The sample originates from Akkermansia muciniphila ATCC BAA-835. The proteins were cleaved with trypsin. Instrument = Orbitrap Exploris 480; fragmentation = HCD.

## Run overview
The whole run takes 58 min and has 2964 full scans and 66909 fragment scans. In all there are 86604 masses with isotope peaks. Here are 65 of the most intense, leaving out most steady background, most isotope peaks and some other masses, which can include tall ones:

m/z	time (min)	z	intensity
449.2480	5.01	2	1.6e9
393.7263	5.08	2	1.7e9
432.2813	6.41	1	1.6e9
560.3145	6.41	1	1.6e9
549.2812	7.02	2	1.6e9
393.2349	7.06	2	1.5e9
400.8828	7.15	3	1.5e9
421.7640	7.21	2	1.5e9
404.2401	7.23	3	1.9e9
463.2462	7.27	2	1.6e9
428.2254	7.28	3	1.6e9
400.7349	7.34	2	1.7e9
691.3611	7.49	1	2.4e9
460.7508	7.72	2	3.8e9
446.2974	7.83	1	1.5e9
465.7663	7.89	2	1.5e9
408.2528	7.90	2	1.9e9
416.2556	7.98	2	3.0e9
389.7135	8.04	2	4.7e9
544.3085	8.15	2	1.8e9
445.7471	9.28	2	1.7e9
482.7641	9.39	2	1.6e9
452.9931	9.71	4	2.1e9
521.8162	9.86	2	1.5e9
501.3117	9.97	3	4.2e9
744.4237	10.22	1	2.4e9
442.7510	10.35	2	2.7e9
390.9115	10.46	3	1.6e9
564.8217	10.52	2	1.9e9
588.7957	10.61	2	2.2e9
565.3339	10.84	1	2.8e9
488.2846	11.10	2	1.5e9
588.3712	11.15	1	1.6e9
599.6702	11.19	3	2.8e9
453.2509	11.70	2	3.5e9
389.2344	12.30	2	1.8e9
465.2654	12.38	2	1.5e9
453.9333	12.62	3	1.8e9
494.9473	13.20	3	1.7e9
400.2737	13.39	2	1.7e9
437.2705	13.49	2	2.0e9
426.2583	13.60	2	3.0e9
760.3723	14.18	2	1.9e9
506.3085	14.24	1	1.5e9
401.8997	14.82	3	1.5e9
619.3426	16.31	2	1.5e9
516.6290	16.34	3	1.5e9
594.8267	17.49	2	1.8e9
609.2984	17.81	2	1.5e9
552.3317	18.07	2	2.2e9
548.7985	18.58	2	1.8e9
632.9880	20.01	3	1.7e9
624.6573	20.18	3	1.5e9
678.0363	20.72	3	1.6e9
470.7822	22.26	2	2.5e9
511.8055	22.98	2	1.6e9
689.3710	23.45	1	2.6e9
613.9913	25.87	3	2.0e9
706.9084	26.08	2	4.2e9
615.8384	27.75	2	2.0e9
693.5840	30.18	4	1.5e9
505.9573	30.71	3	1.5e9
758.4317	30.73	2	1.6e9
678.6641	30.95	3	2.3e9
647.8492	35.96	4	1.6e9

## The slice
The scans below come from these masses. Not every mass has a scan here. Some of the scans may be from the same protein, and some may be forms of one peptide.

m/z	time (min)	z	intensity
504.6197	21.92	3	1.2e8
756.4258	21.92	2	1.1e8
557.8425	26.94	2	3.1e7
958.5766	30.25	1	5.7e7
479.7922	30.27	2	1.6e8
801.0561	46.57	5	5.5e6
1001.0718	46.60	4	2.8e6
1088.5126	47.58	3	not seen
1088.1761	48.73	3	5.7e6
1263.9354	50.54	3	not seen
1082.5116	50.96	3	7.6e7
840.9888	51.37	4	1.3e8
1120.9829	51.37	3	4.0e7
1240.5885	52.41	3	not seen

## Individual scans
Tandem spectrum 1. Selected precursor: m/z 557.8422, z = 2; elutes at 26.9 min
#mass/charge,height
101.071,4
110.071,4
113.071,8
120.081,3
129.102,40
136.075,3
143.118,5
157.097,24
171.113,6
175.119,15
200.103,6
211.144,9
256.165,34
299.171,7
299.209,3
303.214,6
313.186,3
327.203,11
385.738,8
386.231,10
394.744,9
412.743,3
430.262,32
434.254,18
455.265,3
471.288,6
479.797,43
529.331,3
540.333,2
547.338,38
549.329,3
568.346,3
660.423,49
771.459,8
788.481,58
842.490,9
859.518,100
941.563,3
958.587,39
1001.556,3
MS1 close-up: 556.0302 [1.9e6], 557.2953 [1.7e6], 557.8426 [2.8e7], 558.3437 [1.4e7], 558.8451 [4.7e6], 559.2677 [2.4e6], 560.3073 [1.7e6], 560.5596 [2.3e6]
What each peak is: 175.12 y1+ +R, 303.21 y2+ +K, 434.25 y3+ +M, 547.34 y4+ +L, 660.42 y5+ +L, 788.48 y6+ +Q, 394.74 y6++, 859.52 y7+ +A, 430.26 y7++, 958.59 y8+ +V, 479.80 y8++, 529.33 y9++ +V, 157.10 b2+ +GV, 256.17 b3+ +V, 327.20 b4+ +A, 455.27 b5+ +Q, 568.35 b6+ +L, 771.46 y6-NH3+, 386.23 y6-NH3++, 842.49 y7-NH3+, 941.56 y8-NH3+, 471.29 y8-NH3++, 129.10 a2+, 299.21 a4+, 549.33 precursor-NH3++, 143.12 int VA-CO, 171.11 int VA, 200.10 int AQ, 299.17 int VAQ, 313.19 int AQL, 101.07 immonium Q
Top candidate: GVVAQLLMKR (confidence 0.99)

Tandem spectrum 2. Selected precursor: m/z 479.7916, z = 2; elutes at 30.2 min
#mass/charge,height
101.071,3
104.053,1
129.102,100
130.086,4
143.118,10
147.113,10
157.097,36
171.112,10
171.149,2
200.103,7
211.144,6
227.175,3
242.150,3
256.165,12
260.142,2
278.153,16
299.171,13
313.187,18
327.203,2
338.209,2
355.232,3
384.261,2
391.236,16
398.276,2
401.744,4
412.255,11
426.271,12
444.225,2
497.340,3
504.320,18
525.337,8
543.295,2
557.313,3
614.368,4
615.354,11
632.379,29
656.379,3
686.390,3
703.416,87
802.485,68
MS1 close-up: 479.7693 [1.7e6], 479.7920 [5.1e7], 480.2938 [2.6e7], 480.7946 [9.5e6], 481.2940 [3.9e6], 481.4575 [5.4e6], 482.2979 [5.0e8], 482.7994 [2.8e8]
Against scan 1, this peptide measures about 156.10 Da lighter. The peaks in common include that scan's b2+, b3+ and b4+. Shifted by that mass: that scan's y2+ to 147.11 (y1+ here), y3+ to 278.15 (y2+ here), y4+ to 391.24 (y3+ here), y5+ to 504.32 (y4+ here), y6+ to 632.38 (y5+ here).
What each peak is: 147.11 y1+ +K, 278.15 y2+ +M, 391.24 y3+ +L, 504.32 y4+ +L, 632.38 y5+ +Q, 703.42 y6+ +A, 802.49 y7+ +V, 401.74 y7++, 157.10 b2+ +GV, 256.17 b3+ +V, 327.20 b4+ +A, 130.09 y1-NH3+, 260.14 y2-H2O+, 615.35 y5-NH3+, 686.39 y6-NH3+, 129.10 a2+, 143.12 int VA-CO, 171.11 int VA, 200.10 int AQ, 227.18 int LL, 242.15 int QL, 299.17 int VAQ, 313.19 int AQL, 355.23 int QLL, 412.26 int VAQL, 426.27 int AQLL, 101.07 immonium Q, 104.05 immonium M
Top candidate: GVVAQLLMK (confidence 0.99)

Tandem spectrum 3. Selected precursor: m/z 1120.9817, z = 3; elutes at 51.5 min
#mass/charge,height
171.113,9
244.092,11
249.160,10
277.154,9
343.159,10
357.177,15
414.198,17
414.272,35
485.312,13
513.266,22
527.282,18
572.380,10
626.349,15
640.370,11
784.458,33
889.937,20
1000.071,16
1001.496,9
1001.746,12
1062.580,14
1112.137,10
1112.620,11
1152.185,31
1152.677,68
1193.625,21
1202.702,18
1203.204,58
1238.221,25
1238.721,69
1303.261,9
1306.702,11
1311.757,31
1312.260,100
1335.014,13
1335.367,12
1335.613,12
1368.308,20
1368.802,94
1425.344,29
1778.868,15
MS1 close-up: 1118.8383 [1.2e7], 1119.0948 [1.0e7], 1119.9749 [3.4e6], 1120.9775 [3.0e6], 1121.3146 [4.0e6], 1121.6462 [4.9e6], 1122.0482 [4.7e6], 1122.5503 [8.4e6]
What each peak is: 572.38 y6+, 784.46 y8+ +PD, 1152.19 y23++, 1202.70 y24++ +T, 1238.22 y25++ +A, 1311.76 y26++ +F, 1368.31 y27++ +L, 171.11 b2+ +VA, 513.27 b5+ +VNE, 626.35 b6+ +I, 343.16 int VNE, 357.18 int NEI, 414.20 int AVNE, 1152.68 y23++ iso1, 1238.72 y25++ iso1
Top candidate: VAVNEILFATPAVAAIIREGATQKIPDVIVGGK (confidence 0.90)

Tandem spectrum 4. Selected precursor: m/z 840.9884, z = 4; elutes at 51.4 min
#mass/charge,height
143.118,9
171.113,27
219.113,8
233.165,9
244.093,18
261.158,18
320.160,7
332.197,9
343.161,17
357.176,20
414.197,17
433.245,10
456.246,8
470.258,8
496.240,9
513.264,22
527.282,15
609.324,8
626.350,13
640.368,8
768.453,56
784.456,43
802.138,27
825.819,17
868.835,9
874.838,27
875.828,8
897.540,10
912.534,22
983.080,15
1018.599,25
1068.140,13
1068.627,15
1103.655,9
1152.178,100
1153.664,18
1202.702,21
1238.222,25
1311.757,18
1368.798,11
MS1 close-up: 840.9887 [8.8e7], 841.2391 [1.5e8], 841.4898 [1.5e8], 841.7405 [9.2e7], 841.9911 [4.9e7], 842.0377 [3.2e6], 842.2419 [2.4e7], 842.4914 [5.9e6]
The same neutral mass as scan 3, at another charge and at about the same time. The peaks in common include scan 3's b2+, b5+, b6+, y8+, y23++, y24++, y25++ and y26++.
What each peak is: 261.16 y3+ +GGK, 784.46 y8+, 897.54 y9+ +I, 983.08 y19++, 1068.14 y21++ +VA, 1103.66 y22++ +A, 1152.18 y23++ +P, 768.45 y23+++, 1202.70 y24++ +T, 802.14 y24+++, 1238.22 y25++ +A, 825.82 y25+++, 1311.76 y26++ +F, 874.84 y26+++, 912.53 y27+++ +L, 171.11 b2+ +VA, 513.26 b5+ +VNE, 626.35 b6+ +I, 496.24 b5-NH3+, 609.32 b6-NH3+, 143.12 a2+, 219.11 int FA, 244.09 int NE, 320.16 int FAT, 332.20 int LFA, 343.16 int VNE, 357.18 int NEI, 414.20 int AVNE, 433.25 int LFAT, 456.25 int VNEI, 470.26 int NEIL
Top candidate: VAVNEILFATPAVAAIIREGATQKIPDVIVGGK (confidence 0.90)

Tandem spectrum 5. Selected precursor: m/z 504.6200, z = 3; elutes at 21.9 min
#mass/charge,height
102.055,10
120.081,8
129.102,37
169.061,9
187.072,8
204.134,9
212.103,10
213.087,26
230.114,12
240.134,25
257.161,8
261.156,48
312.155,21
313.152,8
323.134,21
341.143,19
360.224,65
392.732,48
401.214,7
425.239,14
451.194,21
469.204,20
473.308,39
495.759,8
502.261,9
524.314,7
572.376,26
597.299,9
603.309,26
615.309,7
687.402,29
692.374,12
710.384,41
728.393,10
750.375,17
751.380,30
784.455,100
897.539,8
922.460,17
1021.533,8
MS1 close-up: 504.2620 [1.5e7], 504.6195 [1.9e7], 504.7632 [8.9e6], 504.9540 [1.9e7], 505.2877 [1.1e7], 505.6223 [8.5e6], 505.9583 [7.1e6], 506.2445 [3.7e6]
Against scan 4, this peptide measures about 1849.09 Da lighter. The peaks in common include scan 4's y3+, y8+ and y9+.
What each peak is: 204.13 y2+ +GK, 261.16 y3+ +G, 360.22 y4+ +V, 473.31 y5+ +I, 572.38 y6+ +V, 687.40 y7+ +D, 784.46 y8+ +P, 392.73 y8++, 897.54 y9+ +I, 187.07 b2+ +EG, 615.31 b6+, 728.39 b7+ +I, 129.10 y1-H2O+, 169.06 b2-H2O+, 341.14 b4-H2O+, 469.20 b5-H2O+, 597.30 b6-H2O+, 710.38 b7-H2O+, 922.46 b9-H2O+, 1021.53 b10-H2O+, 102.06 a1+, 230.11 a3+, 213.09 int PD, 257.16 int QK, 312.16 int PDV, 425.24 int IPDV
Top candidate: EGATQKIPDVIVGGK (confidence 0.99)
Probable second peptide in the scan: GSLFTTPER [z=2] - 401.21 y3+, 502.26 y4+, 603.31 y5+, 750.38 y6+

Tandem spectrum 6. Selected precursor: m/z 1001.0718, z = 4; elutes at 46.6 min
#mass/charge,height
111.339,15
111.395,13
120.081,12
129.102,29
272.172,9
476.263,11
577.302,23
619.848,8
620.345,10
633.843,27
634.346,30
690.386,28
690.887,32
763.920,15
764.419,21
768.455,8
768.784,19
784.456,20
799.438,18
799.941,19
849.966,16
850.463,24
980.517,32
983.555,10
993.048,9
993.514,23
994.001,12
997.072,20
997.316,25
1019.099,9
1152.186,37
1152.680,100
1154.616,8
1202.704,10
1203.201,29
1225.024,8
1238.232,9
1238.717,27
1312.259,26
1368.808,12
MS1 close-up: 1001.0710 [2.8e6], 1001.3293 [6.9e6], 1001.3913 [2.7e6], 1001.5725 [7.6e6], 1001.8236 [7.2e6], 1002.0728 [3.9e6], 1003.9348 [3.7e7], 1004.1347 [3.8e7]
Relative to scan 4, this peptide measures about 640.33 Da heavier. Shared peaks include scan 4's y8+, y23++, y23+++, y24++ and y25++.
What each peak is: 784.46 y8+, 1152.19 y23++, 768.46 y23+++, 1202.70 y24++ +T, 1238.23 y25++ +A, 577.30 b11++, 633.84 b12++ +I, 690.39 b13++ +L, 763.92 b14++ +F, 799.44 b15++ +A, 849.97 b16++ +T, 983.56 b19++ +PAV, 129.10 y1-H2O+, 120.08 immonium F, 634.35 b12++ iso1, 690.89 b13++ iso1, 764.42 b14++ iso1, 768.78 y23+++ iso1, 799.94 b15++ iso1, 850.46 b16++ iso1, 1152.68 y23++ iso1
Top candidate: SDKPGRVAVNEILFATPAVAAIIREGATQKIPDVIVGGK (confidence 0.60)

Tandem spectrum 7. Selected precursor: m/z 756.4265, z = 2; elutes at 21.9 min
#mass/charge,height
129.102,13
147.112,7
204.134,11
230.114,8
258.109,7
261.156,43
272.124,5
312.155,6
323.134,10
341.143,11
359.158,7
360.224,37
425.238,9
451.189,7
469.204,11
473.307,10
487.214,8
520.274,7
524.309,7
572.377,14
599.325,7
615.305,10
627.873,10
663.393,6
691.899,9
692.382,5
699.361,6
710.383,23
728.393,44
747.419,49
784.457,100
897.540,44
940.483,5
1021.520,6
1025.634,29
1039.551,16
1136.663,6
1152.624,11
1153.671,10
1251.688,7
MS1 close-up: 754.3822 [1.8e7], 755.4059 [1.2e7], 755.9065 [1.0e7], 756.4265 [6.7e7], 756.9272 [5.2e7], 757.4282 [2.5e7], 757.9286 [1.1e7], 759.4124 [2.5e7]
Same neutral mass as scan 5, in a different charge state and at about the same time. Shared peaks include that scan's b7+, y2+, y3+, y4+, y5+, y6+, y8+ and y9+.
What each peak is: 147.11 y1+ +K, 204.13 y2+ +G, 261.16 y3+ +G, 360.22 y4+ +V, 473.31 y5+ +I, 572.38 y6+ +V, 784.46 y8+ +PD, 897.54 y9+ +I, 1025.63 y10+ +K, 627.87 y12++ +TQ, 663.39 y13++ +A, 691.90 y14++ +G, 258.11 b3+ +EGA, 359.16 b4+ +T, 487.21 b5+ +Q, 615.31 b6+ +K, 728.39 b7+ +I, 1039.55 b10+ +PDV, 520.27 b10++, 1152.62 b11+ +I, 1251.69 b12+ +V, 129.10 y1-H2O+, 1136.66 y11-NH3+, 341.14 b4-H2O+, 469.20 b5-H2O+, 710.38 b7-H2O+, 1021.52 b10-H2O+, 230.11 a3+, 747.42 precursor-H2O++, 312.16 int PDV, 425.24 int IPDV, 524.31 int PDVIV
Top candidate: EGATQKIPDVIVGGK (confidence 0.99)

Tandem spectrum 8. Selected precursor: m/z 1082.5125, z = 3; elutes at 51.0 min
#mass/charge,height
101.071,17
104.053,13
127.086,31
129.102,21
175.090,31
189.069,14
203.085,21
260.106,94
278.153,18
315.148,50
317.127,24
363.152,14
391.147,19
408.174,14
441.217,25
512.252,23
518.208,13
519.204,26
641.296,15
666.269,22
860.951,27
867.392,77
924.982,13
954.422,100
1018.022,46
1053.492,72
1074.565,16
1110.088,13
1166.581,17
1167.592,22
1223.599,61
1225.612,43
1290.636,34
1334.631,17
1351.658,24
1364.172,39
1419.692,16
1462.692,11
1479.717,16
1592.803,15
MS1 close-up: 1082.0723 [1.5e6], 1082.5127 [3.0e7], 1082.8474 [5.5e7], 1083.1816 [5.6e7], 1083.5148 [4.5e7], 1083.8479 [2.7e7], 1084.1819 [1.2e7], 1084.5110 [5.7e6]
What each peak is: 278.15 y2+ +MK, 441.22 y3+ +Y, 512.25 y4+ +A, 641.30 y5+ +E, 867.39 y7+ +PE, 954.42 y8+ +S, 1053.49 y9+ +V, 1166.58 y10+ +I, 1223.60 y11+ +G, 1351.66 y12+ +Q, 1479.72 y13+ +Q, 1592.80 y14+ +L, 860.95 y15++ +K, 924.98 y16++ +Q, 1018.02 y17++ +W, 1074.57 y18++ +I, 1110.09 y19++ +A, 1167.59 y20++ +D, 1290.64 y22++ +MD, 1364.17 y23++ +F, 203.09 b2+ +AM, 260.11 b3+ +G, 391.15 b4+ +M, 519.20 b5+ +Q, 666.27 b6+ +F, 129.10 y1-H2O+, 1334.63 y12-NH3+, 1462.69 y13-NH3+, 1419.69 y24-NH3++, 175.09 a2+, 363.15 a4+, 189.07 int MG, 315.15 int WQ, 317.13 int GMQ, 101.07 immonium Q, 104.05 immonium M
Top candidate: AMGMQFMDDAIWQKLQQGIVSPEEAYMK (confidence 0.99)

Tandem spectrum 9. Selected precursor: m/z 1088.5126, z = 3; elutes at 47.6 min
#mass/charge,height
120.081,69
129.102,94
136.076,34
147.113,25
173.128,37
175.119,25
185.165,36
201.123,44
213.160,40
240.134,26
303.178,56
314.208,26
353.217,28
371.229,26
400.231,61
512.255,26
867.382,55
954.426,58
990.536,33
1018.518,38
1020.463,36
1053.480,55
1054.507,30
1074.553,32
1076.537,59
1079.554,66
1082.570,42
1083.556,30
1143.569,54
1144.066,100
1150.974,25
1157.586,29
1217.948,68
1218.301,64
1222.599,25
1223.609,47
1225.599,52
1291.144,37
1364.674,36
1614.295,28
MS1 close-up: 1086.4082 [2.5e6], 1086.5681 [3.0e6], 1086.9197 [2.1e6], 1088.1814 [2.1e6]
What each peak is: 147.11 y1+ +K, 512.26 y4+ +AYM, 867.38 y7+ +PEE, 954.43 y8+ +S, 1053.48 y9+ +V, 1223.61 y11+ +GI, 1018.52 y17++, 1225.60 y21++, 1291.14 y22++ +M, 1364.67 y23++ +F, 1020.46 b17++, 129.10 y1-H2O+, 120.08 immonium F, 136.08 immonium Y
Top candidate: AMGM[+15.9949]QFMDDAIWQKLQQ[+0.9840]GIVSPEEAYMK at M+1 (confidence 0.25); alternatively AMGM[+15.9949]QFMDDAIWQ[+0.9840]KLQQGIVSPEEAYMK at M+1 (confidence 0.20); alternatively AMGM[+15.9949]QFMDDAIWQKLQ[+0.9840]QGIVSPEEAYMK at M+1 (confidence 0.20); alternatively AMGMQFM[+15.9949]DDAIWQKLQQGIVSPEEAYMK at M+2 (confidence 0.10)

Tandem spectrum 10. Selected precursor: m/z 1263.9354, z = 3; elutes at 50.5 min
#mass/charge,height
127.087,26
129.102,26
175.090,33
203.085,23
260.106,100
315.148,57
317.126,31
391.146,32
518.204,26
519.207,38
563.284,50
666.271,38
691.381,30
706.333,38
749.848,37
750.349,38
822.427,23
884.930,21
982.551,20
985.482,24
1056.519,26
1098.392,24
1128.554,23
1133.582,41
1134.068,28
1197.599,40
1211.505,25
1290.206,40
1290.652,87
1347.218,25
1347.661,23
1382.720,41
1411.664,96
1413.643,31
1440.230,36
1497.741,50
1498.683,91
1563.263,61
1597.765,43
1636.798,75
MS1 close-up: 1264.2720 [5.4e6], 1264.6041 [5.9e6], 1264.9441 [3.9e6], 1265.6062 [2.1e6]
What each peak is: 563.28 y4+, 691.38 y5+ +K, 822.43 y6+ +M, 985.48 y7+ +Y, 1056.52 y8+ +A, 1411.66 y11+ +PEE, 706.33 y11++, 1498.68 y12+ +S, 749.85 y12++, 1597.77 y13+ +V, 203.09 b2+ +AM, 260.11 b3+ +G, 391.15 b4+ +M, 519.21 b5+ +Q, 666.27 b6+ +F, 1098.39 b10+, 1211.51 b11+ +I, 129.10 y1-H2O+, 175.09 a2+, 317.13 int GMQ, 750.35 y12++ iso1
Top candidate: AMGMQFMDDAIWQKLQQGIVSPEEAYMKC[+71.0371]IEK (confidence 0.40)

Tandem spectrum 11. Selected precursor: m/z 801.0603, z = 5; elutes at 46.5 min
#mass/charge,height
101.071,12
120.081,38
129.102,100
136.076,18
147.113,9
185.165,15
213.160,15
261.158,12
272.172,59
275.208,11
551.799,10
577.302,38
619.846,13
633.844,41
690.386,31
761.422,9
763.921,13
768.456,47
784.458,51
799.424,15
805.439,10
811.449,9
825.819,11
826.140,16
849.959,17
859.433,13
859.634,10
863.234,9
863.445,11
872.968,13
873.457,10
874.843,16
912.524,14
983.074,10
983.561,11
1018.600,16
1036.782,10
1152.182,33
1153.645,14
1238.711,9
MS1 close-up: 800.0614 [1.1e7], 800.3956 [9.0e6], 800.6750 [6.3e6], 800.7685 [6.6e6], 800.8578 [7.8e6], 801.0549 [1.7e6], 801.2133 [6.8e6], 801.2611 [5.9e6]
Compared with scan 4, the neutral mass is about 640.34 Da heavier. The peaks in common include scan 4's y3+, y8+, y19++, y23++, y23+++, y25+++, y26+++ and y27+++. Shifted by that mass: that scan's b2+ to 811.45 (b8+ here).
What each peak is: 147.11 y1+ +K, 261.16 y3+ +GG, 784.46 y8+, 983.07 y19++, 1018.60 y20++ +A, 1152.18 y23++ +PAV, 768.46 y23+++, 825.82 y25+++ +AT, 874.84 y26+++ +F, 912.52 y27+++ +L, 811.45 b8+, 577.30 b11++ +VNE, 633.84 b12++ +I, 690.39 b13++ +L, 763.92 b14++ +F, 799.42 b15++ +A, 849.96 b16++ +T, 129.10 y1-H2O+, 185.17 int VI-CO, 213.16 int VI, 101.07 immonium Q, 120.08 immonium F
Top candidate: SDKPGRVAVNEILFATPAVAAIIREGATQKIPDVIVGGK (confidence 0.90)

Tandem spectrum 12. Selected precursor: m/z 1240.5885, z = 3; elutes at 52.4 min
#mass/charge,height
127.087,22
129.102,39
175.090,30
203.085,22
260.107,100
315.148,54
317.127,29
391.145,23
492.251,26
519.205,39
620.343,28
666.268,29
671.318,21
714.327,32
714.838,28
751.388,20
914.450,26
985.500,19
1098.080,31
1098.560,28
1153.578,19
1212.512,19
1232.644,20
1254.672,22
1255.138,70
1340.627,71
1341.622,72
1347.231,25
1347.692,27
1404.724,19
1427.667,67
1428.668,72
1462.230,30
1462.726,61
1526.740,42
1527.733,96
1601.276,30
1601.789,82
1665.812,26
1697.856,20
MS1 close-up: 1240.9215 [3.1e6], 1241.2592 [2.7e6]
What each peak is: 492.25 y4+, 620.34 y5+ +K, 751.39 y6+ +M, 914.45 y7+ +Y, 985.50 y8+ +A, 1340.63 y11+ +PEE, 1427.67 y12+ +S, 714.33 y12++, 1526.74 y13+ +V, 1098.08 y19++, 1255.14 y21++ +WQ, 1404.72 y24++ +DAI, 1462.23 y25++ +D, 1527.73 y26++ +M, 1601.28 y27++ +F, 203.09 b2+ +AM, 260.11 b3+ +G, 391.15 b4+ +M, 519.21 b5+ +Q, 666.27 b6+ +F, 129.10 y1-H2O+, 1153.58 y20-NH3++, 175.09 a2+, 315.15 int WQ, 317.13 int GMQ, 1341.62 y11+ iso1, 1428.67 y12+ iso1, 1462.73 y25++ iso1, 1601.79 y27++ iso1
Top candidate: AMGMQFMDDAIWQKLQ[+0.9840]QGIVSPEEAYMKCIEK (confidence 0.40); alternatively AMGMQFMDDAIWQKLQQ[+0.9840]GIVSPEEAYMKCIEK (confidence 0.40); alternatively AMGMQFMDDAIWQ[+0.9840]KLQQGIVSPEEAYMKCIEK (confidence 0.20)

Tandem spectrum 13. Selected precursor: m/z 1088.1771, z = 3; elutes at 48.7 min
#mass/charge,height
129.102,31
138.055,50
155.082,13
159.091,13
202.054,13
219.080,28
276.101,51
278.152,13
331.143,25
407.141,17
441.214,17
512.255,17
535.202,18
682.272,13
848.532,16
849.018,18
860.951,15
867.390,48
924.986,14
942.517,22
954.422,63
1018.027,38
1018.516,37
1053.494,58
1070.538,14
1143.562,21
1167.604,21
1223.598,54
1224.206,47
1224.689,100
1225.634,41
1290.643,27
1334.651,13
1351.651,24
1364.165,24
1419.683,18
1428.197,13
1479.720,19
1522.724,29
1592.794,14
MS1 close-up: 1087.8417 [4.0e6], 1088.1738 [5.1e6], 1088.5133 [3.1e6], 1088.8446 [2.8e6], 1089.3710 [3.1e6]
What each peak is: 278.15 y2+ +MK, 441.21 y3+ +Y, 512.26 y4+ +A, 867.39 y7+ +PEE, 954.42 y8+ +S, 1053.49 y9+ +V, 1223.60 y11+ +GI, 1351.65 y12+ +Q, 1479.72 y13+ +Q, 1592.79 y14+ +L, 860.95 y15++ +K, 924.99 y16++ +Q, 1018.03 y17++ +W, 1167.60 y20++ +DAI, 1290.64 y22++ +MD, 1364.17 y23++ +F, 1428.20 y24++ +Q, 219.08 b2+ +AM[+15.9949], 276.10 b3+ +G, 407.14 b4+ +M, 535.20 b5+ +Q, 682.27 b6+ +F, 129.10 y1-H2O+, 1334.65 y12-NH3+, 1419.68 y24-NH3++, 155.08 b2-CH4SO+, 159.09 immonium W
Top candidate: AM[+15.9949]GMQFMDDAIWQKLQQGIVSPEEAYMK at M+1 (confidence 0.85); alternatively SMGMQFMDDAIWQKLQQGIVSPEEAYMK at M+1 (confidence 0.10)

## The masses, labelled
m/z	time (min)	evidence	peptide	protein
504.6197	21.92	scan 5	EGATQKIPDVIVGGK	Twitching motility protein (B2ULW6)
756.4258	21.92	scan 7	EGATQKIPDVIVGGK	Twitching motility protein (B2ULW6)
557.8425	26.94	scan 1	GVVAQLLMKR	Twitching motility protein (B2ULW6)
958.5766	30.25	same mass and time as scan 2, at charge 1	GVVAQLLMK	Twitching motility protein (B2ULW6)
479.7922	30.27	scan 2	GVVAQLLMK	Twitching motility protein (B2ULW6)
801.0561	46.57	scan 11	SDKPGRVAVNEILFATPAVAAIIREGATQKIPDVIVGGK	Twitching motility protein (B2ULW6)
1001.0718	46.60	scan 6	SDKPGRVAVNEILFATPAVAAIIREGATQKIPDVIVGGK (uncertain)	Twitching motility protein (B2ULW6), if the peptide is right
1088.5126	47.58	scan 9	AMGM[+15.9949]QFMDDAIWQKLQQ[+0.9840]GIVSPEEAYMK at M+1 (only a guess)	Twitching motility protein (B2ULW6), if the peptide is right
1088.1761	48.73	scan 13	AM[+15.9949]GMQFMDDAIWQKLQQGIVSPEEAYMK at M+1	Twitching motility protein (B2ULW6)
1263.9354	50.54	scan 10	AMGMQFMDDAIWQKLQQGIVSPEEAYMKC[+71.0371]IEK (only a guess)	Twitching motility protein (B2ULW6), if the peptide is right
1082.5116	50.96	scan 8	AMGMQFMDDAIWQKLQQGIVSPEEAYMK	Twitching motility protein (B2ULW6)
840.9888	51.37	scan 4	VAVNEILFATPAVAAIIREGATQKIPDVIVGGK	Twitching motility protein (B2ULW6)
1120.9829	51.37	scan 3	VAVNEILFATPAVAAIIREGATQKIPDVIVGGK	Twitching motility protein (B2ULW6)
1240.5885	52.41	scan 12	AMGMQFMDDAIWQKLQ[+0.9840]QGIVSPEEAYMKCIEK (site uncertain)	Twitching motility protein (B2ULW6)

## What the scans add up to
- Scans 1, 2, 3, 4, 5, 7, 8, 11, 12 and 13: 7 peptides of Twitching motility protein (Amuc_0166, B2ULW6). These scans cover residues 263-343 of its 364 residues. Scans 6, 9 and 10 may belong here too.